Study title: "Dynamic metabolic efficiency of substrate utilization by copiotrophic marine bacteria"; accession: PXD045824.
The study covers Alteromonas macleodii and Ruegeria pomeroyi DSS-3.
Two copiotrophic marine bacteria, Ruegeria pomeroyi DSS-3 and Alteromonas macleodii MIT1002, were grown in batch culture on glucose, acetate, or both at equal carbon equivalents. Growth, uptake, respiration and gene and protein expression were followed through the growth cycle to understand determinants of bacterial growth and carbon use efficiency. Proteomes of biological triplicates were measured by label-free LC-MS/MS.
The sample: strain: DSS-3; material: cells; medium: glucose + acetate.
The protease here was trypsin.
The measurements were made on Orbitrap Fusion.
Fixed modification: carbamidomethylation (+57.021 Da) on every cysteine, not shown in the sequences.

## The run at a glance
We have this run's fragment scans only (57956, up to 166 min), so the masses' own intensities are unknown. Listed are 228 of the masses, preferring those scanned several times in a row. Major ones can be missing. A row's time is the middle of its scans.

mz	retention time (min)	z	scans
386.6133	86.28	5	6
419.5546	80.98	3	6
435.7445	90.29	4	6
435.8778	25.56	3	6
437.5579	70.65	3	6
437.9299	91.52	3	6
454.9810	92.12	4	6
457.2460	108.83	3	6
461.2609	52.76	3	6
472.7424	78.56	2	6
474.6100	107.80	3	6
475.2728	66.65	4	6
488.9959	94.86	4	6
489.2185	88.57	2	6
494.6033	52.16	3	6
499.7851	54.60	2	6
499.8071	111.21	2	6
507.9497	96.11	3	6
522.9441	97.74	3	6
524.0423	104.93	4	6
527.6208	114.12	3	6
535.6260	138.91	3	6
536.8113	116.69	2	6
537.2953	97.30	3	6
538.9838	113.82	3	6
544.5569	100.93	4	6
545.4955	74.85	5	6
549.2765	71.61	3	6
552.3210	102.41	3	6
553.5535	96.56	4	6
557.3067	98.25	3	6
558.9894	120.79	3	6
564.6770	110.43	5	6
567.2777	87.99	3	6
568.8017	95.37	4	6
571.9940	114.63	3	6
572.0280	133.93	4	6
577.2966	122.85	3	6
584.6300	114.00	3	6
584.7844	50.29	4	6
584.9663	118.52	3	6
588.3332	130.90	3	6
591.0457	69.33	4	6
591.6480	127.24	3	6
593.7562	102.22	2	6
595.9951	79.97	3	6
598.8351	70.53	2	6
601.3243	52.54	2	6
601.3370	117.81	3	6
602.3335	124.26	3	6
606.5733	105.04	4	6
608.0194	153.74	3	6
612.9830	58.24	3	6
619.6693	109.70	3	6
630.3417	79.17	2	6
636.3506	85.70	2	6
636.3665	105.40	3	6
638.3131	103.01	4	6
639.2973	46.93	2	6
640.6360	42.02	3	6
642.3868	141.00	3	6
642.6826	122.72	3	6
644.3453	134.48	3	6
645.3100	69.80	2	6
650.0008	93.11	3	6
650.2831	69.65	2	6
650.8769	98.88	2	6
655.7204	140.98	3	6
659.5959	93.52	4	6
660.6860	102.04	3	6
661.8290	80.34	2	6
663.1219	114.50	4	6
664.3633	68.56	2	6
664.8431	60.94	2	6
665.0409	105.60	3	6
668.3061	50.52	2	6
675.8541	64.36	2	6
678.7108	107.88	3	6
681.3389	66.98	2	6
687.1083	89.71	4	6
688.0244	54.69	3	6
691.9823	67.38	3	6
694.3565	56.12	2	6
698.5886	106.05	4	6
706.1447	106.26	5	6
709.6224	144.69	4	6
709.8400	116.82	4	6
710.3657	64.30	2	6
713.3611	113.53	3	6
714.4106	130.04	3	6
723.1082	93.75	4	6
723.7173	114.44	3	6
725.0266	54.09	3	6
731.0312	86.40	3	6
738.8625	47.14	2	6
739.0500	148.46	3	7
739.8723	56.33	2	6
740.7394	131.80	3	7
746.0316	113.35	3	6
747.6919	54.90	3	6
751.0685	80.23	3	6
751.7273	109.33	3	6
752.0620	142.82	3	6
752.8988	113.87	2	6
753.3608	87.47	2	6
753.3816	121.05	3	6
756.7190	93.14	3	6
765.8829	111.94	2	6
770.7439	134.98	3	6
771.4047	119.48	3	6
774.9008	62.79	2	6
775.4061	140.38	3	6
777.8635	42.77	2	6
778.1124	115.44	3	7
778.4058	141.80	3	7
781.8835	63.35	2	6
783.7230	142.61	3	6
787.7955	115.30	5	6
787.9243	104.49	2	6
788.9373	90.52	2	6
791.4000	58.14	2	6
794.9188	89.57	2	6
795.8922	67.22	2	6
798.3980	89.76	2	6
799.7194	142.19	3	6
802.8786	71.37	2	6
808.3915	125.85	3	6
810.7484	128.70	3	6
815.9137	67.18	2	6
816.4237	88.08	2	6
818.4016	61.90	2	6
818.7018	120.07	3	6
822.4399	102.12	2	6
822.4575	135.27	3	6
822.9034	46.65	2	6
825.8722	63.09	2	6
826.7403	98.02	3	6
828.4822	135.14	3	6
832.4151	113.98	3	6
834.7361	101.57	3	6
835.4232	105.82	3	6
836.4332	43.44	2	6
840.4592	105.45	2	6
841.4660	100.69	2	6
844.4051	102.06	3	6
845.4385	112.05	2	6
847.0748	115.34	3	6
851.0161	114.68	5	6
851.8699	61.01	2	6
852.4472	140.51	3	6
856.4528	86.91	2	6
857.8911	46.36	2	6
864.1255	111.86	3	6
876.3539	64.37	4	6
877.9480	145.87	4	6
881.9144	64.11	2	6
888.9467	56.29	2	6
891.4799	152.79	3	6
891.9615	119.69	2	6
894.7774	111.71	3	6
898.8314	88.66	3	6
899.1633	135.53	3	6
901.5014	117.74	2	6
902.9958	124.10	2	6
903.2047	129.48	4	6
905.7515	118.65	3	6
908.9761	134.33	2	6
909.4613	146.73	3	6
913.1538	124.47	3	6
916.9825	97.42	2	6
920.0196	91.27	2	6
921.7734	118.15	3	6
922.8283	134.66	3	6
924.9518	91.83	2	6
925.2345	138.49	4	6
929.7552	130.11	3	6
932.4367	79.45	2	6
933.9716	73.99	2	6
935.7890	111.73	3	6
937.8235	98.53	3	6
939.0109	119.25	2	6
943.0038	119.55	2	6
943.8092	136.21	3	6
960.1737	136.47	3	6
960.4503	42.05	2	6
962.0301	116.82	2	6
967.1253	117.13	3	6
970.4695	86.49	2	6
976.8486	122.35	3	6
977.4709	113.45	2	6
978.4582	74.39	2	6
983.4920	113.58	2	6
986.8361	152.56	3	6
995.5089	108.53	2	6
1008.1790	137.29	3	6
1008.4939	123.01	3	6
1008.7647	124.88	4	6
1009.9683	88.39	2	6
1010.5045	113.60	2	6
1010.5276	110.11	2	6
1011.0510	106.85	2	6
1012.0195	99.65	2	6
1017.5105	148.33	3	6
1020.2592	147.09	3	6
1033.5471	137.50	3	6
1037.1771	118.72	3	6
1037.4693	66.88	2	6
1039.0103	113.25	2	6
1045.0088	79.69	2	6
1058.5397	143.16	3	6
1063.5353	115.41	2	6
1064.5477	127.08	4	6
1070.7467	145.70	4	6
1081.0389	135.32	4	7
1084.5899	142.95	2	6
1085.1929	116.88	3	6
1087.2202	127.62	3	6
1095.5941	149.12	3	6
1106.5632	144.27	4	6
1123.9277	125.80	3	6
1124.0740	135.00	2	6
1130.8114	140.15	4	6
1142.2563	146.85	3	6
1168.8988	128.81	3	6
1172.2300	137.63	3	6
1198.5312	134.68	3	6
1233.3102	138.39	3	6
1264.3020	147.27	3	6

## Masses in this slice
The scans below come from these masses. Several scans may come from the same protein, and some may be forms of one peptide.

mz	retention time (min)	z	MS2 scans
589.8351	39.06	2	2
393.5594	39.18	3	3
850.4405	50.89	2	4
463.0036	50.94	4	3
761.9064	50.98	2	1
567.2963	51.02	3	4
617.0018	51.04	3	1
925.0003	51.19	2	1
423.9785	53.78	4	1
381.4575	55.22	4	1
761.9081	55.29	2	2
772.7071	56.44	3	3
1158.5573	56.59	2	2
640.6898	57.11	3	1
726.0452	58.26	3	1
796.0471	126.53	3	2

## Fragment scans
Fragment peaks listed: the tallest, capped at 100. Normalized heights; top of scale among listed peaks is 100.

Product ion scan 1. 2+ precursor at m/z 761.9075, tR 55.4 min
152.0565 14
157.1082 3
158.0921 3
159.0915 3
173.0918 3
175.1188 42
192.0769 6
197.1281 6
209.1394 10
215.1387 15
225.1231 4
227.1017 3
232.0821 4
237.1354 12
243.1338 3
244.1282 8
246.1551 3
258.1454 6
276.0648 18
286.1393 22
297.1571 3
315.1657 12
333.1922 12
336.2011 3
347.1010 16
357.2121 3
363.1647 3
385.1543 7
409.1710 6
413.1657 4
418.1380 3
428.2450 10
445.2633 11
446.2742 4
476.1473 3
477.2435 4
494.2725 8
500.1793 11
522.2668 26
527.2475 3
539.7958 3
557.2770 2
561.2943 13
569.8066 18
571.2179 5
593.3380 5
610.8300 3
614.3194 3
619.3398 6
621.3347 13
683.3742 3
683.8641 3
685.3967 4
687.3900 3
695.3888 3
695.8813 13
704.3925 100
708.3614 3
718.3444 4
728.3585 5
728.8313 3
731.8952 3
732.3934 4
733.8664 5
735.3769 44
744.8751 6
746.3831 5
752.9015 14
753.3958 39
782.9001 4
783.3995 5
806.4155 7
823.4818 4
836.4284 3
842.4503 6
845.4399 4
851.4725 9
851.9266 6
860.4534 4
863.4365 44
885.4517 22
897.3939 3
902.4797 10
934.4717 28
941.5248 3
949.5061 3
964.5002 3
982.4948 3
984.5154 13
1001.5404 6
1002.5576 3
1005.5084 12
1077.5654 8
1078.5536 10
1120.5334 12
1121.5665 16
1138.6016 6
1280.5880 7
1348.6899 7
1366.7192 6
Peaks accounted for:
y1 +R	175.1188
y3 +NR	445.2633
y5 +IE	687.3900
y7 +SQ	902.4797
y8 +V	1001.5404
y9 +H	1138.6016
y9²⁺	569.8066
y10²⁺ +V	619.3398
y12²⁺ +GL	704.3925
b3 +DGL	286.1393
b5 +VH	522.2668
b6 +V	621.3347
b7 +S	708.3614
b8 +Q	836.4284
b9 +I	949.5061
b10 +E	1078.5536
b12 +NR	1348.6899
y1-H2O	157.1082
y1-NH3	158.0921
y4-NH3	557.2770
y7-NH3	885.4517
y8-NH3	984.5154
y9-NH3	1121.5665
y9-NH3²⁺	561.2943
y10-NH3²⁺	610.8300
y12-H2O²⁺	695.3888
y12-NH3²⁺	695.8813
a3	258.1454
a5	494.2725
a6	593.3380
precursor-H2O²⁺	752.9015
precursor-NH3²⁺	753.3958
internal-VH-CO	209.1394
internal-VH	237.1354
internal-VSQ-H2O	297.1571
internal-VSQ	315.1657
internal-VHV	336.2011
Possible identities:
1) DGLVHVSQIENRR, probability 0.99
Probably co-isolated: EICDAAGAPTAGYAR (2+), giving b2 243.1338, y2 246.1551, y7 735.3769, y8 806.4155, y9 863.4365, y10 934.4717, y11 1005.5084, y12 1120.5334

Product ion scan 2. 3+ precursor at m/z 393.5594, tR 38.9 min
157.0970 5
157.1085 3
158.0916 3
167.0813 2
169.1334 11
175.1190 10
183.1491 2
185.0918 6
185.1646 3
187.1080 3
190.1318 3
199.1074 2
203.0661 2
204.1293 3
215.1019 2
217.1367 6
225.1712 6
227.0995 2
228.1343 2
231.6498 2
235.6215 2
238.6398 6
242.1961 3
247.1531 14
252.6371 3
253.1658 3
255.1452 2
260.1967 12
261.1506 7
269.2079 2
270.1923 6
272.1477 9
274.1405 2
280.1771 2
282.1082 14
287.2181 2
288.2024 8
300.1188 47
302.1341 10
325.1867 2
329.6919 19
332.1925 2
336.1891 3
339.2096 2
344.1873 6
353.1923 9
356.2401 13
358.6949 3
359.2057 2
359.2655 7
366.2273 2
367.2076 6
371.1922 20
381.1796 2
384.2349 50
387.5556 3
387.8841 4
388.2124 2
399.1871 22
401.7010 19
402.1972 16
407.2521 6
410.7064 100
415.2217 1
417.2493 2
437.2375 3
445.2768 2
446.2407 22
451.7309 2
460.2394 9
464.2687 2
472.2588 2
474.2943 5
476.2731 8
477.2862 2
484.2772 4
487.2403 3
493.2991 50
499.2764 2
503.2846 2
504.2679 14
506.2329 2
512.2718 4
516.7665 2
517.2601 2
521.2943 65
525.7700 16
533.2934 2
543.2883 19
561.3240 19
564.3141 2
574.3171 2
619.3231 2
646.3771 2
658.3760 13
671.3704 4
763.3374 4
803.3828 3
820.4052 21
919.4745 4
Peaks accounted for:
y2 +LK	260.1967
y3 +V	359.2655
y4 +D	474.2943
y5 +S	561.3240
y6 +P	658.3760
y6²⁺	329.6919
b2 +RL	270.1923
b3 +N	384.2349
b4 +H	521.2943
b4²⁺	261.1506
b6²⁺ +PS	353.1923
b7 +D	820.4052
b7²⁺	410.7064
b8 +V	919.4745
b8²⁺	460.2394
y8-H2O²⁺	446.2407
b2-NH3	253.1658
b3-H2O	366.2273
b3-NH3	367.2076
b4-H2O	503.2846
b4-NH3	504.2679
b4-NH3²⁺	252.6371
b6-H2O²⁺	344.1873
b7-NH3	803.3828
b7-H2O²⁺	401.7010
b7-NH3²⁺	402.1972
b8-NH3²⁺	451.7309
a2	242.1961
a3	356.2401
a4	493.2991
precursor-H2O³⁺	387.5556
precursor-NH3³⁺	387.8841
internal-PS-CO	157.0970
internal-PS-H2O	167.0813
internal-PS	185.0918
internal-DV-CO	187.1080
internal-SD	203.0661
internal-DV	215.1019
internal-LN	228.1343
internal-PSD-H2O	282.1082
internal-PSD	300.1188
internal-SDV	302.1341
internal-PSDV	399.1871
internal-SDVL	415.2217
internal-PSDVL	512.2718
Possible identities:
1) RLNHPSDVLK, probability 0.99

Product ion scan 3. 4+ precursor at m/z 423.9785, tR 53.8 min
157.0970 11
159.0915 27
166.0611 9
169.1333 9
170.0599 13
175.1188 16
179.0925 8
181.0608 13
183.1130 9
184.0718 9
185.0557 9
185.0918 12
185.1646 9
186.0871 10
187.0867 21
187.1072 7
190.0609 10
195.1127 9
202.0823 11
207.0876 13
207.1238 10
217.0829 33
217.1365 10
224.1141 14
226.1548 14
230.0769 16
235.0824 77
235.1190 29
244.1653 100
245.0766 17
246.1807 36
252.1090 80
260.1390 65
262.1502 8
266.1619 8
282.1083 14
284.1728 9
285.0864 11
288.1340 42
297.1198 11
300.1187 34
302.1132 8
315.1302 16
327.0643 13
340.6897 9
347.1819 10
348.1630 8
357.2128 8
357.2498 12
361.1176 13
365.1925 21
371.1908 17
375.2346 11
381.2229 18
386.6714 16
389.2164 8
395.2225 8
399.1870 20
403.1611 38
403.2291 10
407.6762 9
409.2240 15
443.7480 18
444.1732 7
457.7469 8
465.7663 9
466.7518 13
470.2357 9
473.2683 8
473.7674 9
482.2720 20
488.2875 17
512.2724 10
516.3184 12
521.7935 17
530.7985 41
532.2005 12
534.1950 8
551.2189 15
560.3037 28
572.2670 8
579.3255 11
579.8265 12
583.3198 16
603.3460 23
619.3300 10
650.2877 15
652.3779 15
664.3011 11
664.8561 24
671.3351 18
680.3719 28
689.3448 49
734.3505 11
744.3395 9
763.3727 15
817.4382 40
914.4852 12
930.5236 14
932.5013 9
Peaks accounted for:
y2 +VK	246.1807
y5 +GQE	560.3037
y6 +E	689.3448
y7 +K	817.4382
y7²⁺	409.2240
y8 +L	930.5236
y8²⁺	465.7663
y12²⁺	664.8561
b3 +LNH	365.1925
b6 +PSD	664.3011
b7 +V	763.3727
y3-H2O	357.2128
y6-H2O	671.3351
b3-H2O	347.1819
b3-NH3	348.1630
Possible identities:
1) LNHPSDVLKEGQEVK, probability 0.99

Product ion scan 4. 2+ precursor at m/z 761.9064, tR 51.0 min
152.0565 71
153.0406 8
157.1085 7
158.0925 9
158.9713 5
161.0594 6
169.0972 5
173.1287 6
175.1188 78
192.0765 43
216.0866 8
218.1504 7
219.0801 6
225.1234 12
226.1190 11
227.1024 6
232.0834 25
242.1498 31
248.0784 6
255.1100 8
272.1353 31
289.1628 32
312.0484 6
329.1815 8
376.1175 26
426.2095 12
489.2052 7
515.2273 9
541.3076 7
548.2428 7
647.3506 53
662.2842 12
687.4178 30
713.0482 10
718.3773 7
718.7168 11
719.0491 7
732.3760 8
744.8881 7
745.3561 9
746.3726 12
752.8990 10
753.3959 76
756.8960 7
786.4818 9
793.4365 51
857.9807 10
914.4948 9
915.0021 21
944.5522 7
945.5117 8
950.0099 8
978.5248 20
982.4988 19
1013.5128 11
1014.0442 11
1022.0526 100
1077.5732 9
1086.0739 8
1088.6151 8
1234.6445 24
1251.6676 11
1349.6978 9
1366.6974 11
Peaks accounted for:
y1 +R	175.1188
y2 +N	289.1628
y6	746.3726
y8 +HV	982.4988
y11 +GLV	1251.6676
y12 +D	1366.6974
b2 +RD	272.1353
b5 +GLV	541.3076
b11	1234.6445
y1-H2O	157.1085
y1-NH3	158.0925
b2-NH3	255.1100
precursor-H2O²⁺	752.8990
precursor-NH3²⁺	753.3959
internal-SQI	329.1815
Possible identities:
1) RDGLVHVSQIENR, probability 0.99

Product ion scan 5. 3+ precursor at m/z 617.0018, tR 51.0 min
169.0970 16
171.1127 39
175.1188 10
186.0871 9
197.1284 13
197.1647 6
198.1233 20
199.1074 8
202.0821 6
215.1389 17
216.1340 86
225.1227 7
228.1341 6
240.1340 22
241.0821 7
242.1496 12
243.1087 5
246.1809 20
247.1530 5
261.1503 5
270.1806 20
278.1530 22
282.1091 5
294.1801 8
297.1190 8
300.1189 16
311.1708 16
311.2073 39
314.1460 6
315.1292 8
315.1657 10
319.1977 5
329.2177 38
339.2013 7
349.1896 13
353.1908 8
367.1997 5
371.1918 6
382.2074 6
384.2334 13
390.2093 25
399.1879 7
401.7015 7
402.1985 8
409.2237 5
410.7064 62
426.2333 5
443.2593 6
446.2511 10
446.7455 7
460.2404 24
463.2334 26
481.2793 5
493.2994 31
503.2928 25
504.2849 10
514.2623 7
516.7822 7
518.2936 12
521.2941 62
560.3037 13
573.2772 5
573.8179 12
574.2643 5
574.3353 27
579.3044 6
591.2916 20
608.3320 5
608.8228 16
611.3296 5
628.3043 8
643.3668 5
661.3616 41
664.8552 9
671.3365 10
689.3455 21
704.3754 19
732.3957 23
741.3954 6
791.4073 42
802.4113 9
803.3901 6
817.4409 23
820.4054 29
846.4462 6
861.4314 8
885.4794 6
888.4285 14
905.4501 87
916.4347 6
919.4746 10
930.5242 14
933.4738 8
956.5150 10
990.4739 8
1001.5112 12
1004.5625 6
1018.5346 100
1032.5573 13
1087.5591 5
Relative to scan 3, the neutral mass is about 156.10 Da heavier. Shared peaks include scan 3's y2, y5, y6, y7, y7²⁺, y8 and y12²⁺. Shifted by that mass: scan 3's b3 to 521.2941 (b4 here), b6 to 820.4054 (b7 here), b7 to 919.4746 (b8 here).
Peaks accounted for:
y2 +VK	246.1809
y5 +GQE	560.3037
y6 +E	689.3455
y7 +K	817.4409
y7²⁺	409.2237
y8 +L	930.5242
y12²⁺	664.8552
b3 +RLN	384.2334
b4 +H	521.2941
b4²⁺	261.1503
b6²⁺ +PS	353.1908
b7 +D	820.4054
b7²⁺	410.7064
b8 +V	919.4746
b8²⁺	460.2404
b9 +L	1032.5573
b9²⁺	516.7822
b14²⁺	802.4113
y6-H2O	671.3365
b7-H2O²⁺	401.7015
a4	493.2994
a9	1004.5625
precursor-NH3³⁺	611.3296
internal-PSD-H2O	282.1091
internal-EGQ-H2O	297.1190
internal-PSD	300.1189
internal-EGQ	315.1292
internal-KEG	315.1657
internal-PSDV	399.1879
Possible identities:
1) RLNHPSDVLKEGQEVK, probability 0.99
Probably co-isolated: SKLNSLQNAMK (2+), giving b2 216.1340, y2 278.1530, b3 329.2177, y3 349.1896, b4 443.2593, y4 463.2334, y5 591.2916, y6 704.3754, y7 791.4073, b8 885.4794, y8 905.4501, b9 956.5150, y9 1018.5346, b10 1087.5591

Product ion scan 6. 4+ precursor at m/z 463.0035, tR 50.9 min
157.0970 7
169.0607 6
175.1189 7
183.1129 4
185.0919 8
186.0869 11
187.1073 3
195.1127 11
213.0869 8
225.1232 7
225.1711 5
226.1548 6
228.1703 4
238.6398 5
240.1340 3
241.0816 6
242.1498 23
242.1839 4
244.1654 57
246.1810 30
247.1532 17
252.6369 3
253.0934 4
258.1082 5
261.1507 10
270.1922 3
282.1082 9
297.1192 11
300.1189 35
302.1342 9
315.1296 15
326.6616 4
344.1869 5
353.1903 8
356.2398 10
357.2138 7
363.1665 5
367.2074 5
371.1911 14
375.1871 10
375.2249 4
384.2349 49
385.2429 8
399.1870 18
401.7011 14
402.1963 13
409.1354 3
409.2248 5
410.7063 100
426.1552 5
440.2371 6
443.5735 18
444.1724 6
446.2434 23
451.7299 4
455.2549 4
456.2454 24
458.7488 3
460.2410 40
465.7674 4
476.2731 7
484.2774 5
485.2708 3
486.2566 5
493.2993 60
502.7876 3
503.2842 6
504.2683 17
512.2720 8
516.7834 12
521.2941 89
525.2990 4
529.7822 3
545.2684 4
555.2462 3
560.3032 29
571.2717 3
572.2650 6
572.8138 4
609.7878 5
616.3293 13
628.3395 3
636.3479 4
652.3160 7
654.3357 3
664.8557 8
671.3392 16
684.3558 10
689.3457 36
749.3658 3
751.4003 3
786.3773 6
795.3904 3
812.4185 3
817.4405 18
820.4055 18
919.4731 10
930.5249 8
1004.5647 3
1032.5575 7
Same neutral mass as scan 5, at another charge and at about the same time. Shared peaks include that scan's b9²⁺, y2, y5, y6, y7, y7²⁺, y8 and y12²⁺.
Peaks accounted for:
y2 +VK	246.1810
y3 +E	375.2249
y4 +Q	503.2842
y5 +G	560.3032
y6 +E	689.3457
y7 +K	817.4405
y7²⁺	409.2248
y8 +L	930.5249
y8²⁺	465.7674
y10²⁺ +DV	572.8138
y11²⁺ +S	616.3293
y12²⁺ +P	664.8557
y12³⁺	443.5735
b2 +RL	270.1922
b3 +N	384.2349
b4 +H	521.2941
b4²⁺	261.1507
b6²⁺ +PS	353.1903
b7 +D	820.4055
b7²⁺	410.7063
b8 +V	919.4731
b8²⁺	460.2410
b9 +L	1032.5575
b9²⁺	516.7834
y2-H2O	228.1703
y3-H2O	357.2138
y4-H2O	485.2708
y4-NH3	486.2566
y6-H2O	671.3392
b3-NH3	367.2074
b4-NH3	504.2683
b4-NH3²⁺	252.6369
b6-H2O²⁺	344.1869
b7-H2O²⁺	401.7011
b7-NH3²⁺	402.1963
b8-NH3²⁺	451.7299
b11-H2O²⁺	636.3479
a3	356.2398
a4	493.2993
a9	1004.5647
precursor-NH3⁴⁺	458.7488
internal-PS-CO	157.0970
internal-PS	185.0919
internal-GQ	186.0869
internal-LK	242.1839
internal-QE	258.1082
internal-PSD-H2O	282.1082
internal-EGQ-H2O	297.1192
internal-PSD	300.1189
internal-SDV	302.1342
internal-EGQ	315.1296
internal-PSDV	399.1870
internal-EGQE	444.1724
internal-PSDVL	512.2720
Possible identities:
1) RLNHPSDVLKEGQEVK, probability 0.99

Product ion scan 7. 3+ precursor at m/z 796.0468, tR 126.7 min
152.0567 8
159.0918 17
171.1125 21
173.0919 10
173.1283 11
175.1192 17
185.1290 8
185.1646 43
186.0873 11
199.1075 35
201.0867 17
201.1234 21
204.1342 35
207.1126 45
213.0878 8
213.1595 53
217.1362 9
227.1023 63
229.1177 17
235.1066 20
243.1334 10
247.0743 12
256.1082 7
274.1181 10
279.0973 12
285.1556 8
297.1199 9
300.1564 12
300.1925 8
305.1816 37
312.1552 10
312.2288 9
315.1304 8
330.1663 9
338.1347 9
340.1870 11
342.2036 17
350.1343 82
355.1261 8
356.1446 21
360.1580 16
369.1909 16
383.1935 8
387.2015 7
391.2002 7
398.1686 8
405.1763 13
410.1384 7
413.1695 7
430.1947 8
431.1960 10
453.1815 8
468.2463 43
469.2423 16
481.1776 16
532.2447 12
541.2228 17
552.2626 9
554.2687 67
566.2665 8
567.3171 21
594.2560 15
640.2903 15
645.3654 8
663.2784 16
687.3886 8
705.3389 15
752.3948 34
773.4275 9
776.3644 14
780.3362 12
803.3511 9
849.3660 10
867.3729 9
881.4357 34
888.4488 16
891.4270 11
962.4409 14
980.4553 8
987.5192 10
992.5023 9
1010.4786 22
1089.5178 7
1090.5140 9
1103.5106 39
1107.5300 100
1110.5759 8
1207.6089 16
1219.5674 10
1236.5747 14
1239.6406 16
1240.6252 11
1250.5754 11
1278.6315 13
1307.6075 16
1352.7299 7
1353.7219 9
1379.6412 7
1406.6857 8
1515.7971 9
Peaks accounted for:
y2 +GK	204.1342
y3 +T	305.1816
y4 +Y	468.2463
y5 +V	567.3171
y7 +GQ	752.3948
y8 +E	881.4357
y9 +E	1010.4786
y10 +P	1107.5300
y10²⁺	554.2687
y11 +E	1236.5747
y12 +A	1307.6075
y13 +V	1406.6857
b2 +AY	235.1066
b3 +D	350.1343
b4 +M	481.1776
b5 +I	594.2560
b6 +W	780.3362
b7 +S	867.3729
b8 +I	980.4553
y10-H2O	1089.5178
y10-NH3	1090.5140
b7-H2O	849.3660
b8-H2O	962.4409
a2	207.1126
a4	453.1815
a5	566.2665
internal-VA	171.1125
internal-AE-CO	173.0919
internal-SI-CO	173.1283
internal-IV-CO	185.1646
internal-GQ	186.0873
internal-EP-CO	199.1075
internal-AE	201.0867
internal-SI	201.1234
internal-IV	213.1595
internal-EP	227.1023
internal-DM	247.0743
internal-WS-H2O	256.1082
internal-WS	274.1181
internal-YD	279.0973
internal-GQV	285.1556
internal-EGQ-H2O	297.1199
internal-VAE	300.1564
internal-SIV	300.1925
internal-EGQ	315.1304
internal-EPE-H2O	338.1347
internal-EPE	356.1446
internal-DMI	360.1580
internal-IWS-H2O	369.1909
internal-IWS	387.2015
internal-QVY	391.2002
internal-YDM	410.1384
internal-PEEG	413.1695
internal-PEEGQ	541.2228
internal-PEEGQV	640.2903
imm W	159.0918
Possible identities:
1) AYDMIWSIVAEPEEGQVYTGK, probability 0.99

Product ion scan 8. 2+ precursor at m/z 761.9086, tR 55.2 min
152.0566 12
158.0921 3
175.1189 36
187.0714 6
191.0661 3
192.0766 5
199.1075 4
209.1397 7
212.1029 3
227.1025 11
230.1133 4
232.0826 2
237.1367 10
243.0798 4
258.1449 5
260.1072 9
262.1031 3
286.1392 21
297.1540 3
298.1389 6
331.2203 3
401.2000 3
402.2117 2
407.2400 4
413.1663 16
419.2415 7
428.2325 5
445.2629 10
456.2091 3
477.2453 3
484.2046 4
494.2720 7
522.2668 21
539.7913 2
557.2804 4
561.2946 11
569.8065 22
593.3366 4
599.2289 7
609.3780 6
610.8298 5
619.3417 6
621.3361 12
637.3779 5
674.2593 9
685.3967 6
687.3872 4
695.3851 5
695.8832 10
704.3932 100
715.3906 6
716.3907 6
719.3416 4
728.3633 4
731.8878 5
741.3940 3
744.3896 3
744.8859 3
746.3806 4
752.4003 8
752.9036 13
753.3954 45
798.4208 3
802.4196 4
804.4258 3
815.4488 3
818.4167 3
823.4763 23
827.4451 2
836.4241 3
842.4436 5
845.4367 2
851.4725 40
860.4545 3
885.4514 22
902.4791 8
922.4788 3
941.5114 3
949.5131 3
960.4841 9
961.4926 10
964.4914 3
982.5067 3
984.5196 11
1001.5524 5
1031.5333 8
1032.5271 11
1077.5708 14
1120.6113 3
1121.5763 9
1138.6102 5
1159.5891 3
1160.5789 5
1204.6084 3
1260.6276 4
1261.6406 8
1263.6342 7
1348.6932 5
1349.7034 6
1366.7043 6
The same precursor as scan 1 and at about the same time. Shared peaks include scan 1's y3, y5, y7, y8, y9, y9²⁺, y10²⁺ and y12²⁺.
Peaks accounted for:
y1 +R	175.1189
y2 +R	331.2203
y3 +N	445.2629
y5 +IE	687.3872
y6 +Q	815.4488
y7 +S	902.4791
y8 +V	1001.5524
y9 +H	1138.6102
y9²⁺	569.8065
y10²⁺ +V	619.3417
y12²⁺ +GL	704.3932
b3 +DGL	286.1392
b5 +VH	522.2668
b6 +V	621.3361
b8 +SQ	836.4241
b9 +I	949.5131
b12 +ENR	1348.6932
y1-NH3	158.0921
y3-NH3	428.2325
y4-NH3	557.2804
y6-NH3	798.4208
y7-NH3	885.4514
y8-NH3	984.5196
y9-NH3	1121.5763
y9-NH3²⁺	561.2946
y10-NH3²⁺	610.8298
y12-H2O²⁺	695.3851
y12-NH3²⁺	695.8832
b8-H2O	818.4167
a3	258.1449
a5	494.2720
a6	593.3366
precursor-H2O²⁺	752.9036
precursor-NH3²⁺	753.3954
internal-VH-CO	209.1397
internal-VH	237.1367
internal-GLVH	407.2400
b12 iso1	1349.7034
Possible identities:
1) DGLVHVSQIENRR, probability 0.99
Probably co-isolated: MQTQAGTSPAQPFR (2+), giving b2 260.1072, y3 419.2415, y6 715.3906, y7 802.4196, y9 960.4841, y10 1031.5333, y11 1159.5891, y12 1260.6276

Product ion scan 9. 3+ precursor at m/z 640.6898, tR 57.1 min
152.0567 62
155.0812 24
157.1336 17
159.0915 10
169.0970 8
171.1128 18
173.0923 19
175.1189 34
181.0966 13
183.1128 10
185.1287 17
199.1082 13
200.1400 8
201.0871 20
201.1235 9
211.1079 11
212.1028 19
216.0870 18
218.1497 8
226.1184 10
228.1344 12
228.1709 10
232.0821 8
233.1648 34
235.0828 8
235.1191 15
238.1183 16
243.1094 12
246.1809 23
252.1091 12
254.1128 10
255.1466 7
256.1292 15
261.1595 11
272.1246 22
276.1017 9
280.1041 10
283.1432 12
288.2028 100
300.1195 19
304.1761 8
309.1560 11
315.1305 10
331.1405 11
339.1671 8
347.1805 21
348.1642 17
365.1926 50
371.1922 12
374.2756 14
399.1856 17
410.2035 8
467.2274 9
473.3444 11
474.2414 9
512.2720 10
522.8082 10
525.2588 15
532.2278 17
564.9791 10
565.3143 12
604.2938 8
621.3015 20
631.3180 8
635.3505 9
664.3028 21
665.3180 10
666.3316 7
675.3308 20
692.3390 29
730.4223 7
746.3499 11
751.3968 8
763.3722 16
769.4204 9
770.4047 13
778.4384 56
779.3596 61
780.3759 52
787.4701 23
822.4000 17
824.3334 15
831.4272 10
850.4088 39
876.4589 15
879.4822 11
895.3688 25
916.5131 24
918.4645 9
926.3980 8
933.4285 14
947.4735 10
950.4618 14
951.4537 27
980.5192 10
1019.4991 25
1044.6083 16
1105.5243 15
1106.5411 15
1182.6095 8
Compared with scan 3, this peptide measures about 227.16 Da heavier. The peaks in common include that scan's b3, b6, b7 and y2. Moved by the same mass, divided by the ion's charge: scan 3's y5 to 787.4701 (y7 here), y6 to 916.5131 (y8 here), y7 to 1044.6083 (y9 here), y7²⁺ to 522.8082 (y9²⁺ here), y12²⁺ to 778.4384 (y14²⁺ here).
Peaks accounted for:
y2 +VK	246.1809
y3 +K	374.2756
y4 +V	473.3444
y7 +GQE	787.4701
y8 +E	916.5131
y9 +K	1044.6083
y9²⁺	522.8082
y14²⁺	778.4384
y15³⁺ +H	564.9791
b2 +LN	228.1344
b3 +H	365.1926
b6 +PSD	664.3028
b7 +V	763.3722
b8 +L	876.4589
y2-H2O	228.1709
b2-NH3	211.1079
b3-H2O	347.1805
b3-NH3	348.1642
b7-NH3	746.3499
a2	200.1400
internal-PSD	300.1195
internal-EGQ	315.1305
internal-PSDV	399.1856
internal-PSDVL	512.2720
y15³⁺ iso1	565.3143
Possible identities:
1) LNHPSDVLKEGQEVKVK, probability 0.99
Probably co-isolated: ATGPTASASMDIR (2+), giving b2 173.0923, y1 175.1189, y2 288.2028, y5 621.3015, y6 692.3390, y8 850.4088, y9 951.4537, y11 1105.5243

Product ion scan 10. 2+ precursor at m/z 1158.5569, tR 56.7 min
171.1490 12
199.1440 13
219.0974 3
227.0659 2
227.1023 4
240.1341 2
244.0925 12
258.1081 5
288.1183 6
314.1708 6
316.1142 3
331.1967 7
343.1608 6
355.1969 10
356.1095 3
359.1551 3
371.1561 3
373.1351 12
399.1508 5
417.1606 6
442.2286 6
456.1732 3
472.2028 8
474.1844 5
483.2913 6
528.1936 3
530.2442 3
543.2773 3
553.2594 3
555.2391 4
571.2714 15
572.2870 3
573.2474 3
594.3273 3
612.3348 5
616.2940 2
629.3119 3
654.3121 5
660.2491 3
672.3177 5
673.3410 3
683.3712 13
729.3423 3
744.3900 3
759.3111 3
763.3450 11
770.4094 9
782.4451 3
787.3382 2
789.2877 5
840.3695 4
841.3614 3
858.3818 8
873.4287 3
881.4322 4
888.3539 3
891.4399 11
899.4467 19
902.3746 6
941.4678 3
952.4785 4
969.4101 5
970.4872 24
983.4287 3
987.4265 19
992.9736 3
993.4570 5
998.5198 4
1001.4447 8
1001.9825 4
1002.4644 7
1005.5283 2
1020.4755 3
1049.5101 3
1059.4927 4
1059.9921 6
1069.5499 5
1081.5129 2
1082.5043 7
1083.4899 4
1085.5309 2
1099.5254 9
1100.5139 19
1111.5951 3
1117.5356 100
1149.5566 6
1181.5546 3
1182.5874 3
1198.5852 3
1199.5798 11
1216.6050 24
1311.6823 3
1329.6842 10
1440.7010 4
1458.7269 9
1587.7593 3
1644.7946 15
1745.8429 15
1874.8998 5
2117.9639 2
Peaks accounted for:
y2 +AE	219.0974
y7	763.3450
y8 +K	891.4399
y9 +E	1020.4755
y10 +P	1117.5356
y11 +V	1216.6050
y12 +I	1329.6842
y13 +E	1458.7269
y14 +E	1587.7593
y15 +G	1644.7946
y16 +T	1745.8429
y16²⁺	873.4287
y17 +E	1874.8998
y18²⁺ +Q	1001.9825
y19 +D	2117.9639
y19²⁺	1059.4927
b2 +VV	199.1440
b3 +D	314.1708
b4 +Q	442.2286
b5 +E	571.2714
b6 +T	672.3177
b7 +G	729.3423
b8 +E	858.3818
b9 +E	987.4265
b10 +I	1100.5139
b11 +V	1199.5798
b17²⁺	941.4678
b19²⁺ +SE	1049.5101
y4-H2O	417.1606
y9-H2O	1002.4644
y10-H2O	1099.5254
y11-H2O	1198.5852
y12-H2O	1311.6823
y18-H2O²⁺	992.9736
y18-NH3²⁺	993.4570
b5-H2O	553.2594
b6-H2O	654.3121
b8-H2O	840.3695
b8-NH3	841.3614
b9-H2O	969.4101
b10-H2O	1082.5043
b10-NH3	1083.4899
b11-H2O	1181.5546
a2	171.1490
a5	543.2773
precursor-H2O²⁺	1149.5566
internal-PE	227.1023
internal-DQ	244.0925
internal-QE	258.1081
internal-ETG	288.1183
internal-GEE	316.1142
internal-VDQ	343.1608
internal-PEK	355.1969
internal-QET	359.1551
internal-DQE	373.1351
internal-VDQE	472.2028
internal-DQET	474.1844
internal-PEKK	483.2913
internal-PEKKE	612.3348
internal-PEKKEA	683.3712
y19²⁺ iso1	1059.9921
Possible identities:
1) VVDQETGEEIVPEKKEASEAE, probability 0.99

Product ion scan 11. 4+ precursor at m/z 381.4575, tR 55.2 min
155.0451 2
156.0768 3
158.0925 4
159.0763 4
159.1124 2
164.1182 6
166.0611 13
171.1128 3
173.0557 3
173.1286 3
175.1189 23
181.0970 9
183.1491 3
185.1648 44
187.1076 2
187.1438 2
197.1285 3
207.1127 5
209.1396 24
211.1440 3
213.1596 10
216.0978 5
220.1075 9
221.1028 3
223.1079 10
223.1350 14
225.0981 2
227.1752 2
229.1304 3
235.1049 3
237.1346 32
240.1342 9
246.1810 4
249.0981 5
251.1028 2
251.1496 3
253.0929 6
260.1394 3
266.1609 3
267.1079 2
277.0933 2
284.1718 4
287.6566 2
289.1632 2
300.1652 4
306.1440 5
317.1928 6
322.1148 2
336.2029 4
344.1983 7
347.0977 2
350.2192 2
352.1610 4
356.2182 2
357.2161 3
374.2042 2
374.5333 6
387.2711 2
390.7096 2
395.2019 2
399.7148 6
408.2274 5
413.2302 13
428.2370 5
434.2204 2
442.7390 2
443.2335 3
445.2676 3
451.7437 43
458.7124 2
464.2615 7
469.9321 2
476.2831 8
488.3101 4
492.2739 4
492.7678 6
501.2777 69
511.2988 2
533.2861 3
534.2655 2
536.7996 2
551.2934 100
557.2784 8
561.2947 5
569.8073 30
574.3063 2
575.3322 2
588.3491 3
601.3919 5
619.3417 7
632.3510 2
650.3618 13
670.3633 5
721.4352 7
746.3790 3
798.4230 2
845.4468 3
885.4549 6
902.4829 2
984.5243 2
Same neutral mass as scan 1, at another charge and at about the same time. The peaks in common include that scan's y1, y3, y7, y9²⁺ and y10²⁺.
Peaks accounted for:
y1 +R	175.1189
y3 +NR	445.2676
y3²⁺	223.1350
y4 +E	574.3063
y4²⁺	287.6566
y5²⁺ +I	344.1983
y6²⁺ +Q	408.2274
y7 +S	902.4829
y7²⁺	451.7437
y8²⁺ +V	501.2777
y9²⁺ +H	569.8073
y10²⁺ +V	619.3417
y10³⁺	413.2302
y12³⁺ +GL	469.9321
b2 +DG	173.0557
y1-NH3	158.0925
y3-NH3	428.2370
y4-NH3	557.2784
y5-NH3	670.3633
y6-NH3	798.4230
y6-NH3²⁺	399.7148
y7-NH3	885.4549
y7-H2O²⁺	442.7390
y7-NH3²⁺	443.2335
y8-NH3	984.5243
y8-H2O²⁺	492.2739
y8-NH3²⁺	492.7678
y9-NH3²⁺	561.2947
b2-H2O	155.0451
internal-VHV	336.2029
internal-LVH	350.2192
Possible identities:
1) DGLVHVSQIENRR, probability 0.99
Probably co-isolated: LVSFAAR (2+), giving b2 213.1596, y3 317.1928, y4 464.2615, y5 551.2934, y6 650.3618

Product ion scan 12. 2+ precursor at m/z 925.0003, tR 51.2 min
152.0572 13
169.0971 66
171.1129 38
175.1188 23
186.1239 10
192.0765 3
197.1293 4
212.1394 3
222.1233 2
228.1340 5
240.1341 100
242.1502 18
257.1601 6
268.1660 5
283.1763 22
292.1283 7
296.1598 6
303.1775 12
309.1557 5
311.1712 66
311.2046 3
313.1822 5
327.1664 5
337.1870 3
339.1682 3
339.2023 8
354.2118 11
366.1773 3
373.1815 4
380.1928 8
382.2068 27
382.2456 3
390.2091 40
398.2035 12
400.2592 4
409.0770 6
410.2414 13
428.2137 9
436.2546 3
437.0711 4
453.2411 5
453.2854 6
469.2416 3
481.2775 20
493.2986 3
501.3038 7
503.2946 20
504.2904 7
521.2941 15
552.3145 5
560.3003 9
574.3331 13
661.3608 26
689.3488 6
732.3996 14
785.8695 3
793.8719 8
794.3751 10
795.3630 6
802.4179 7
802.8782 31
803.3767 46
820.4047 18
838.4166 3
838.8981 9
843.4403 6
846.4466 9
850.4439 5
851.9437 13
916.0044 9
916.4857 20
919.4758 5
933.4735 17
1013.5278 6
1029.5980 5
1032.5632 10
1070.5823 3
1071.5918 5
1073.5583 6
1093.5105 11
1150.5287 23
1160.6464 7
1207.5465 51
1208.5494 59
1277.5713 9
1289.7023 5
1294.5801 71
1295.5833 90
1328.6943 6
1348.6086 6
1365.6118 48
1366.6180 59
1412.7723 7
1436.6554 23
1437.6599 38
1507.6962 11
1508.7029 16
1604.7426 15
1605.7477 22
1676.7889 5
Same neutral mass as scan 6, in a different charge state and at about the same time. The peaks in common include scan 6's b4, b7, b8, b9, y5 and y6.
Peaks accounted for:
y5	560.3003
y6 +E	689.3488
y9 +VLK	1029.5980
y12 +PSD	1328.6943
b4	521.2941
b7 +PSD	820.4047
b8 +V	919.4758
b9 +L	1032.5632
b10 +K	1160.6464
b11 +E	1289.7023
b14²⁺ +GQE	802.4179
b15²⁺ +V	851.9437
b7-NH3	803.3767
b15-NH3²⁺	843.4403
a4	493.2986
precursor-H2O²⁺	916.0044
precursor-NH3²⁺	916.4857
Possible identities:
1) RLNHPSDVLKEGQEVK, probability 0.90
Probably co-isolated: AVAPAAASGGCSNASALSQR (2+), giving b2 171.1129, y1 175.1188, b3 242.1502, y2 303.1775, b4 339.2023, y3 390.2091, b5 410.2414, b6 481.2775, y4 503.2946, b7 552.3145, y5 574.3331, y6 661.3608, y7 732.3996, y8 846.4466, y9 933.4735, y10 1093.5105, y11 1150.5287, y12 1207.5465, y13 1294.5801, y14 1365.6118, y15 1436.6554, y16 1507.6962, y17 1604.7426

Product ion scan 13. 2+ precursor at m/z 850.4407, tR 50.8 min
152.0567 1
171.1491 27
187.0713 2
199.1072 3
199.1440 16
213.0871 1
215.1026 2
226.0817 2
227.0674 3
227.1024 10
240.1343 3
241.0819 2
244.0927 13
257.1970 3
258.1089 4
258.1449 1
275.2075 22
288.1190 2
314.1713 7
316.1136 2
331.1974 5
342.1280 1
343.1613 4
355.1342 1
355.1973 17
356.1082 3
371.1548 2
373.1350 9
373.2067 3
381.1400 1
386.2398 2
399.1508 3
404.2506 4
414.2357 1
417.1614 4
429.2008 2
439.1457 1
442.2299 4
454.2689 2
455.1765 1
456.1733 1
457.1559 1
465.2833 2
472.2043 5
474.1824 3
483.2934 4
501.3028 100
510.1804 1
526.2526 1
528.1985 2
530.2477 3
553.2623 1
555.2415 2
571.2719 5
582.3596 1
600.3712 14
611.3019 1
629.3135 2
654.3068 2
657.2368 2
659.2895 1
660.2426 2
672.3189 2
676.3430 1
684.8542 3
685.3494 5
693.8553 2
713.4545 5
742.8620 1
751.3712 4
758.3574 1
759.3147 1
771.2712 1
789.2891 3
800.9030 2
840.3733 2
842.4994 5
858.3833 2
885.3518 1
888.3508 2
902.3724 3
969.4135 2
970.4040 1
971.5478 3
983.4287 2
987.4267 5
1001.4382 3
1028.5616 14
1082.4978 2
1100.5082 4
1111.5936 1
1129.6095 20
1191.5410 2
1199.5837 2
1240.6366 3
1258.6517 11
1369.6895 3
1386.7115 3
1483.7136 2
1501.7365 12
Relative to scan 10, this peptide measures about 616.23 Da lighter. The peaks in common include scan 10's b3, b4, b5, b6, b8, b9, b10 and b11. Shifted by that mass: scan 10's y8 to 275.2075 (y2 here), y9 to 404.2506 (y3 here), y10 to 501.3028 (y4 here), y11 to 600.3712 (y5 here), y12 to 713.4545 (y6 here).
Peaks accounted for:
y2 +KK	275.2075
y3 +E	404.2506
y4 +P	501.3028
y5 +V	600.3712
y6 +I	713.4545
y7 +E	842.4994
y8 +E	971.5478
y9 +G	1028.5616
y10 +T	1129.6095
y11 +E	1258.6517
y12 +Q	1386.7115
y12²⁺	693.8553
y13 +D	1501.7365
y13²⁺	751.3712
y14²⁺ +V	800.9030
b2 +VV	199.1440
b3 +D	314.1713
b4 +Q	442.2299
b5 +E	571.2719
b6 +T	672.3189
b8 +GE	858.3833
b9 +E	987.4267
b10 +I	1100.5082
b11 +V	1199.5837
y2-H2O	257.1970
y3-H2O	386.2398
y4-H2O	483.2934
y5-H2O	582.3596
y10-H2O	1111.5936
y11-H2O	1240.6366
y12-NH3	1369.6895
y12-H2O²⁺	684.8542
y12-NH3²⁺	685.3494
y13-H2O	1483.7136
y13-NH3²⁺	742.8620
b5-H2O	553.2623
b6-H2O	654.3068
b8-H2O	840.3733
b9-H2O	969.4135
b9-NH3	970.4040
b10-H2O	1082.4978
a2	171.1491
a4	414.2357
internal-GE	187.0713
internal-PE-CO	199.1072
internal-VD	215.1026
internal-PE	227.1024
internal-EK-H2O	240.1343
internal-DQ	244.0927
internal-QE	258.1089
internal-EK	258.1449
internal-ETG	288.1190
internal-GEE	316.1136
internal-VDQ	343.1613
internal-PEK	355.1973
internal-DQE	373.1350
internal-ETGE	417.1614
internal-GEEI	429.2008
internal-VPEK	454.2689
internal-VDQE	472.2043
internal-DQET	474.1824
Possible identities:
1) VVDQETGEEIVPEKK, probability 0.99

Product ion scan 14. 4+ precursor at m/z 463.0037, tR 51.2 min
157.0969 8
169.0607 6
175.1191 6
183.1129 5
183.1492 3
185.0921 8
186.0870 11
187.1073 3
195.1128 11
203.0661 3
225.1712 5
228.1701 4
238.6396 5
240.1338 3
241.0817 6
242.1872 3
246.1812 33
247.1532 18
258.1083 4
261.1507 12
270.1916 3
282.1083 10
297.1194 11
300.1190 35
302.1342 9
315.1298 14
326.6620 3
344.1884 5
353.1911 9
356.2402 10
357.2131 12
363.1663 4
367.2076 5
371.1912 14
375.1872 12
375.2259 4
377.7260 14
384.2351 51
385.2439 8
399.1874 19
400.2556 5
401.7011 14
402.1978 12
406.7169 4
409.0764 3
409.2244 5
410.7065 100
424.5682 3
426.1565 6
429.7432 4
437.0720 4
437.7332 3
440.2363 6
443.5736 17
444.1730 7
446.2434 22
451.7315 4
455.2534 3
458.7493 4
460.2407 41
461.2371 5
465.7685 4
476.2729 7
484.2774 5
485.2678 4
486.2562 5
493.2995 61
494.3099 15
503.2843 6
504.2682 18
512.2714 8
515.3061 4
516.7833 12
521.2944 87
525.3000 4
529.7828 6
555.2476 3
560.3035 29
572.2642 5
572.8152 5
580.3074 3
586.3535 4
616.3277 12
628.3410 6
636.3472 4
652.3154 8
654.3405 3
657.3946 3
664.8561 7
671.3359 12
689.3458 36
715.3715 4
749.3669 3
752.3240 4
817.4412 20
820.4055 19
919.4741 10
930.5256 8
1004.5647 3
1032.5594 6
Same neutral mass as scan 12, at another charge and at about the same time. The peaks in common include scan 12's b4, b7, b8, b9, y5 and y6.
Peaks accounted for:
y2 +VK	246.1812
y3 +E	375.2259
y4 +Q	503.2843
y5 +G	560.3035
y6 +E	689.3458
y7 +K	817.4412
y7²⁺	409.2244
y8 +L	930.5256
y8²⁺	465.7685
y10²⁺ +DV	572.8152
y11²⁺ +S	616.3277
y12²⁺ +P	664.8561
y12³⁺	443.5736
b2 +RL	270.1916
b3 +N	384.2351
b4 +H	521.2944
b4²⁺	261.1507
b6²⁺ +PS	353.1911
b7 +D	820.4055
b7²⁺	410.7065
b8 +V	919.4741
b8²⁺	460.2407
b9 +L	1032.5594
b9²⁺	516.7833
y2-H2O	228.1701
y3-H2O	357.2131
y4-H2O	485.2678
y4-NH3	486.2562
y6-H2O	671.3359
b3-NH3	367.2076
b4-NH3	504.2682
b6-H2O²⁺	344.1884
b7-H2O²⁺	401.7011
b7-NH3²⁺	402.1978
b8-NH3²⁺	451.7315
b11-H2O²⁺	636.3472
a3	356.2402
a4	493.2995
a9	1004.5647
precursor-NH3⁴⁺	458.7493
internal-PS-CO	157.0969
internal-PS	185.0921
internal-GQ	186.0870
internal-SD	203.0661
internal-LK	242.1872
internal-QE	258.1083
internal-PSD-H2O	282.1083
internal-EGQ-H2O	297.1194
internal-PSD	300.1190
internal-SDV	302.1342
internal-EGQ	315.1298
internal-PSDV	399.1874
internal-EGQE	444.1730
internal-PSDVL	512.2714
Possible identities:
1) RLNHPSDVLKEGQEVK, probability 0.99

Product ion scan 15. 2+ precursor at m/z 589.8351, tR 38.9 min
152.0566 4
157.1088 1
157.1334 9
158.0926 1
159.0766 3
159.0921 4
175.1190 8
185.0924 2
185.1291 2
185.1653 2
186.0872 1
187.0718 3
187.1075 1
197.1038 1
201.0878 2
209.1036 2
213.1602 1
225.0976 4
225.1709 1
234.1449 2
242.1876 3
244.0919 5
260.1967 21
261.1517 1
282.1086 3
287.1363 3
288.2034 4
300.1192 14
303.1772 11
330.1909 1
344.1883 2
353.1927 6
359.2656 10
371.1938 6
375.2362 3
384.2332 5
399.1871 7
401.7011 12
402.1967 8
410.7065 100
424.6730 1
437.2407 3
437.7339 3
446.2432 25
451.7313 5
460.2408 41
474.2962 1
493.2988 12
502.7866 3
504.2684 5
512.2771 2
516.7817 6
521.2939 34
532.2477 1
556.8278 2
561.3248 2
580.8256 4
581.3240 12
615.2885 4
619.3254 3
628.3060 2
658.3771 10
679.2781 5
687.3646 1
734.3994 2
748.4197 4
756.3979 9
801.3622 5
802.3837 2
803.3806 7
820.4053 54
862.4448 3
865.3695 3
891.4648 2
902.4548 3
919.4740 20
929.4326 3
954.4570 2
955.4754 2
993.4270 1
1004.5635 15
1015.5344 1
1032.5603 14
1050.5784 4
Same neutral mass as scan 2, in a different charge state and at about the same time. Recurring here: that scan's b7²⁺, b8, b8²⁺, y2, y3, y4, y5 and y6.
Peaks accounted for:
y2 +LK	260.1967
y3 +V	359.2656
y4 +D	474.2962
y5 +S	561.3248
y6 +P	658.3771
b3 +RLN	384.2332
b4 +H	521.2939
b6²⁺ +PS	353.1927
b7 +D	820.4053
b7²⁺	410.7065
b8 +V	919.4740
b8²⁺	460.2408
b9 +L	1032.5603
b9²⁺	516.7817
y2-H2O	242.1876
y8-H2O	891.4648
b4-NH3	504.2684
b6-H2O	687.3646
b6-H2O²⁺	344.1883
b7-NH3	803.3806
b7-H2O²⁺	401.7011
b7-NH3²⁺	402.1967
b8-NH3	902.4548
b8-NH3²⁺	451.7313
b9-NH3	1015.5344
a4	493.2988
a9	1004.5635
precursor-H2O²⁺	580.8256
precursor-NH3²⁺	581.3240
internal-PS	185.0924
internal-VL-CO	185.1653
internal-VL	213.1602
internal-PSD-H2O	282.1086
internal-PSD	300.1192
internal-PSDV	399.1871
Possible identities:
1) RLNHPSDVLK, probability 0.99

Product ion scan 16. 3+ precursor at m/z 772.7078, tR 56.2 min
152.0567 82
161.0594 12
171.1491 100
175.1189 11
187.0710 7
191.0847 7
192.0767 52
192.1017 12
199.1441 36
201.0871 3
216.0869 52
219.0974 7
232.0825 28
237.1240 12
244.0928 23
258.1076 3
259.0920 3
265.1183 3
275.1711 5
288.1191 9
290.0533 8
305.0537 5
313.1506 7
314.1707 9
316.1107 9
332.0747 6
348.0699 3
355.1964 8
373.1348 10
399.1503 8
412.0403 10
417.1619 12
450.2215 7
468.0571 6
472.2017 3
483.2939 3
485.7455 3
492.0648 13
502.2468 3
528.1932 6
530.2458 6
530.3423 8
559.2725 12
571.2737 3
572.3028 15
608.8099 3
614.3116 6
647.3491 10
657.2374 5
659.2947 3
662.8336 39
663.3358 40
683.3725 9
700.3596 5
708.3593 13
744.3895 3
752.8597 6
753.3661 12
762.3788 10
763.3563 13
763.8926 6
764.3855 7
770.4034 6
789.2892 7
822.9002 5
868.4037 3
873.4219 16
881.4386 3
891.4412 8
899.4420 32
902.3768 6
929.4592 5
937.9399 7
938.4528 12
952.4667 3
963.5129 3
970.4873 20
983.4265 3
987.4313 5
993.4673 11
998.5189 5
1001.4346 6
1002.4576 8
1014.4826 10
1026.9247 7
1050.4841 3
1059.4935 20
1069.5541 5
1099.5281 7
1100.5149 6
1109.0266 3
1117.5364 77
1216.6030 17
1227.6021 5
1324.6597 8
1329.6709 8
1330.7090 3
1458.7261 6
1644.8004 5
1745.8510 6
Same neutral mass as scan 10, at another charge. The peaks in common include that scan's y10, y11, y12, y13, y15, y16, y16²⁺ and y19²⁺.
Peaks accounted for:
y2 +AE	219.0974
y7	763.3563
y8 +K	891.4412
y10 +PE	1117.5364
y10²⁺	559.2725
y11 +V	1216.6030
y11²⁺	608.8099
y12 +I	1329.6709
y13 +E	1458.7261
y15 +GE	1644.8004
y15²⁺	822.9002
y16 +T	1745.8510
y16²⁺	873.4219
y17²⁺ +E	937.9399
y19²⁺ +DQ	1059.4935
y20²⁺ +V	1109.0266
b2 +VV	199.1441
b3 +D	314.1707
b5 +QE	571.2737
b9	987.4313
b10 +I	1100.5149
y2-H2O	201.0871
y4-H2O	417.1619
y9-H2O	1002.4576
y10-H2O	1099.5281
y18-NH3²⁺	993.4673
y19-H2O²⁺	1050.4841
a2	171.1491
internal-ETG	288.1191
internal-PEK	355.1964
internal-DQE	373.1348
internal-VDQE	472.2017
internal-PEKK	483.2939
internal-PEKKEA	683.3725
Possible identities:
1) VVDQETGEEIVPEKKEASEAE, probability 0.99

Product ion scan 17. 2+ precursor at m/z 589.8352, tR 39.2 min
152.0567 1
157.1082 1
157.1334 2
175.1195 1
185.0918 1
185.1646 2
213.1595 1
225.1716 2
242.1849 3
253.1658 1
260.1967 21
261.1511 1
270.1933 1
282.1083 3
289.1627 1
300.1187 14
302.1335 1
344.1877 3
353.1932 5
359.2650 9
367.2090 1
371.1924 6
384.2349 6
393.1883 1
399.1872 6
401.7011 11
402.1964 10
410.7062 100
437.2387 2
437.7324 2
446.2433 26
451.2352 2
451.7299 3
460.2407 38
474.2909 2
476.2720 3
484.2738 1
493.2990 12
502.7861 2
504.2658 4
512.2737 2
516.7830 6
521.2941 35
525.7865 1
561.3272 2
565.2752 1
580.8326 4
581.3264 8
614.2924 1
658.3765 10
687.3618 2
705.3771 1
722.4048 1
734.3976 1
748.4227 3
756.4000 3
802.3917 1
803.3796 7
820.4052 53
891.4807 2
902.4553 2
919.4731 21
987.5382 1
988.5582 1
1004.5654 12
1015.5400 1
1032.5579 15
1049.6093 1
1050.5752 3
The same precursor as scan 15 and at about the same time. Shared peaks include scan 15's b8²⁺, b9, b9²⁺, y2, y3, y4, y5 and y6.
Peaks accounted for:
y2 +LK	260.1967
y3 +V	359.2650
y4 +D	474.2909
y5 +S	561.3272
y6 +P	658.3765
b2 +RL	270.1933
b3 +N	384.2349
b4 +H	521.2941
b6 +PS	705.3771
b6²⁺	353.1932
b7 +D	820.4052
b7²⁺	410.7062
b8 +V	919.4731
b8²⁺	460.2407
b9 +L	1032.5579
b9²⁺	516.7830
y2-H2O	242.1849
b2-NH3	253.1658
b3-NH3	367.2090
b4-NH3	504.2658
b6-H2O	687.3618
b6-H2O²⁺	344.1877
b7-H2O	802.3917
b7-NH3	803.3796
b7-H2O²⁺	401.7011
b7-NH3²⁺	402.1964
b8-NH3	902.4553
b8-H2O²⁺	451.2352
b8-NH3²⁺	451.7299
b9-NH3	1015.5400
a4	493.2990
a8	891.4807
a9	1004.5654
precursor-H2O²⁺	580.8326
precursor-NH3²⁺	581.3264
internal-PS	185.0918
internal-VL-CO	185.1646
internal-VL	213.1595
internal-PSD-H2O	282.1083
internal-PSD	300.1187
internal-SDV	302.1335
internal-PSDV	399.1872
internal-PSDVL	512.2737
Possible identities:
1) RLNHPSDVLK, probability 0.99

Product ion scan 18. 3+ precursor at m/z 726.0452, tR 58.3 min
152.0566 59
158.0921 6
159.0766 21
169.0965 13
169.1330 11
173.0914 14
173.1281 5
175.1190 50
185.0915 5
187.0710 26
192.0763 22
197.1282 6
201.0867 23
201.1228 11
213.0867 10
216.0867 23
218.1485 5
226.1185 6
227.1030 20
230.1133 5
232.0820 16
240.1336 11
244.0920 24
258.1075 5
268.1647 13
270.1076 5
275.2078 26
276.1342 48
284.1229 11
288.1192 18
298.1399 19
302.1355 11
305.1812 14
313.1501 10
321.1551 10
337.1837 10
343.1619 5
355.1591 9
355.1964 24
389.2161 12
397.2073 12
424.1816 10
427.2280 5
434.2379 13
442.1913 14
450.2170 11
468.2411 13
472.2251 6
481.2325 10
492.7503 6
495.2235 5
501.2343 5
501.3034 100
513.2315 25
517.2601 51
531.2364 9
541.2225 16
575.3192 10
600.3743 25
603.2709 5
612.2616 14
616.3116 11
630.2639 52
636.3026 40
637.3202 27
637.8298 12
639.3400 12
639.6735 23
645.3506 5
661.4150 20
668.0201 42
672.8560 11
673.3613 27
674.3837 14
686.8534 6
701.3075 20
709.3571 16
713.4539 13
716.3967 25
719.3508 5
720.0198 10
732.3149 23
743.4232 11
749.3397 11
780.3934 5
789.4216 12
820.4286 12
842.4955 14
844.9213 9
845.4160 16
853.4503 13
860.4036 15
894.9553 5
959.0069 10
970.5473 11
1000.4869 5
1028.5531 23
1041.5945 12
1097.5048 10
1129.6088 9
Peaks accounted for:
y2 +KK	275.2078
y4 +PE	501.3034
y5 +V	600.3743
y6 +I	713.4539
y7 +E	842.4955
y9 +GE	1028.5531
y10 +T	1129.6088
b2 +LS	201.1228
b5 +M(ox)KV	575.3192
b6 +V	674.3837
b7 +D	789.4216
b4-NH3²⁺	230.1133
a2	173.1281
Possible identities:
1) LSM(ox)KVVDQETGEEIVPEKK with an M+1 precursor, probability 0.98

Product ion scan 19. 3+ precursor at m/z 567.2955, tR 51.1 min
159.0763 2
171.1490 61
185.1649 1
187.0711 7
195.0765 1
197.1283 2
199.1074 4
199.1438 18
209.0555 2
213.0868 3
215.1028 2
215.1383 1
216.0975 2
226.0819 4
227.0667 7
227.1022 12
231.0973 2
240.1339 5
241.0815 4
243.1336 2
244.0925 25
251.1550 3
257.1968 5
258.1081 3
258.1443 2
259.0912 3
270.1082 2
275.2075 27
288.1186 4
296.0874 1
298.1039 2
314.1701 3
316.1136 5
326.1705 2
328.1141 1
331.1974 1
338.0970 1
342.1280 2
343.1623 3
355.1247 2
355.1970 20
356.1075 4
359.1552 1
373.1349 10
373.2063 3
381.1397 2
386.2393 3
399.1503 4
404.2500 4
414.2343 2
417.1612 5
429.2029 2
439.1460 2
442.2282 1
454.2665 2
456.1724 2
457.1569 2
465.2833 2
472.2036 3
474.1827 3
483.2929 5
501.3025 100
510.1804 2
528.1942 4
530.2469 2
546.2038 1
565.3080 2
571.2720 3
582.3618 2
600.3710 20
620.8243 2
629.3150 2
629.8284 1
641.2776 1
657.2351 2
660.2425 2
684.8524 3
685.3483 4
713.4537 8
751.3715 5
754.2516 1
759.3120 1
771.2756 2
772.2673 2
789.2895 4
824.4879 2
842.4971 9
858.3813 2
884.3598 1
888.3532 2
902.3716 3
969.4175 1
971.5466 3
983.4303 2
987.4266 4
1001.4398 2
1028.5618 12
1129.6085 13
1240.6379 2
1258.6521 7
Same neutral mass as scan 13, in a different charge state and at about the same time. The peaks in common include that scan's y5, y6, y7, y8, y9, y10, y11 and y13²⁺.
Peaks accounted for:
y2 +KK	275.2075
y3 +E	404.2500
y4 +P	501.3025
y4²⁺	251.1550
y5 +V	600.3710
y6 +I	713.4537
y7 +E	842.4971
y8 +E	971.5466
y9 +G	1028.5618
y10 +T	1129.6085
y10²⁺	565.3080
y11 +E	1258.6521
y11²⁺	629.8284
y13²⁺ +DQ	751.3715
b2 +VV	199.1438
b3 +D	314.1701
b4 +Q	442.2282
b5 +E	571.2720
b8 +TGE	858.3813
b9 +E	987.4266
y2-H2O	257.1968
y3-H2O	386.2393
y4-H2O	483.2929
y5-H2O	582.3618
y7-H2O	824.4879
y11-H2O	1240.6379
y11-H2O²⁺	620.8243
y12-H2O²⁺	684.8524
y12-NH3²⁺	685.3483
b9-H2O	969.4175
a2	171.1490
a4	414.2343
internal-TG	159.0763
internal-GE	187.0711
internal-VP	197.1283
internal-PE-CO	199.1074
internal-ET-H2O	213.0868
internal-VD	215.1028
internal-EI-CO	215.1383
internal-DQ-CO	216.0975
internal-PE	227.1022
internal-ET	231.0973
internal-EK-H2O	240.1339
internal-EE-H2O	241.0815
internal-EI	243.1336
internal-DQ	244.0925
internal-QE	258.1081
internal-EK	258.1443
internal-EE	259.0912
internal-ETG-H2O	270.1082
internal-ETG	288.1186
internal-GEE-H2O	298.1039
internal-GEE	316.1136
internal-VPE	326.1705
internal-VDQ	343.1623
internal-DQE-H2O	355.1247
internal-PEK	355.1970
internal-QET	359.1552
internal-DQE	373.1349
internal-ETGE	417.1612
internal-VPEK	454.2665
internal-VDQE	472.2036
internal-DQET	474.1827
Possible identities:
1) VVDQETGEEIVPEKK, probability 0.99

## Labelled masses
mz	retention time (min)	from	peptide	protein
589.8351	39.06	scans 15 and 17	RLNHPSDVLK	pnp
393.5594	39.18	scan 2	RLNHPSDVLK	pnp
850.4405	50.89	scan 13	VVDQETGEEIVPEKK	pnp
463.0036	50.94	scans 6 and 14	RLNHPSDVLKEGQEVK	pnp
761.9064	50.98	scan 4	RDGLVHVSQIENR	pnp
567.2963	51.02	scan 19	VVDQETGEEIVPEKK	pnp
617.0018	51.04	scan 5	RLNHPSDVLKEGQEVK	pnp
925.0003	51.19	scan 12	RLNHPSDVLKEGQEVK	pnp
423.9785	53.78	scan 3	LNHPSDVLKEGQEVK	pnp
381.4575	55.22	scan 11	DGLVHVSQIENRR	pnp
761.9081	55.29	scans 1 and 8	DGLVHVSQIENRR	pnp
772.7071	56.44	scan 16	VVDQETGEEIVPEKKEASEAE	pnp
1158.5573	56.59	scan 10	VVDQETGEEIVPEKKEASEAE	pnp
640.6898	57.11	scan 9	LNHPSDVLKEGQEVKVK	pnp
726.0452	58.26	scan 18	LSM(ox)KVVDQETGEEIVPEKK with an M+1 precursor	pnp
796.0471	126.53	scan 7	AYDMIWSIVAEPEEGQVYTGK	pnp

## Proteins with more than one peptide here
- Scans 1, 2, 3, 4, 5, 6, 7, 8, 9, 10, 11, 12, 13, 14, 15, 16, 17, 18 and 19: 10 peptides of Polyribonucleotide nucleotidyltransferase (pnp, Q5LN23). These scans cover residues 611-631, 648-678 and 690-714 of its 714 residues.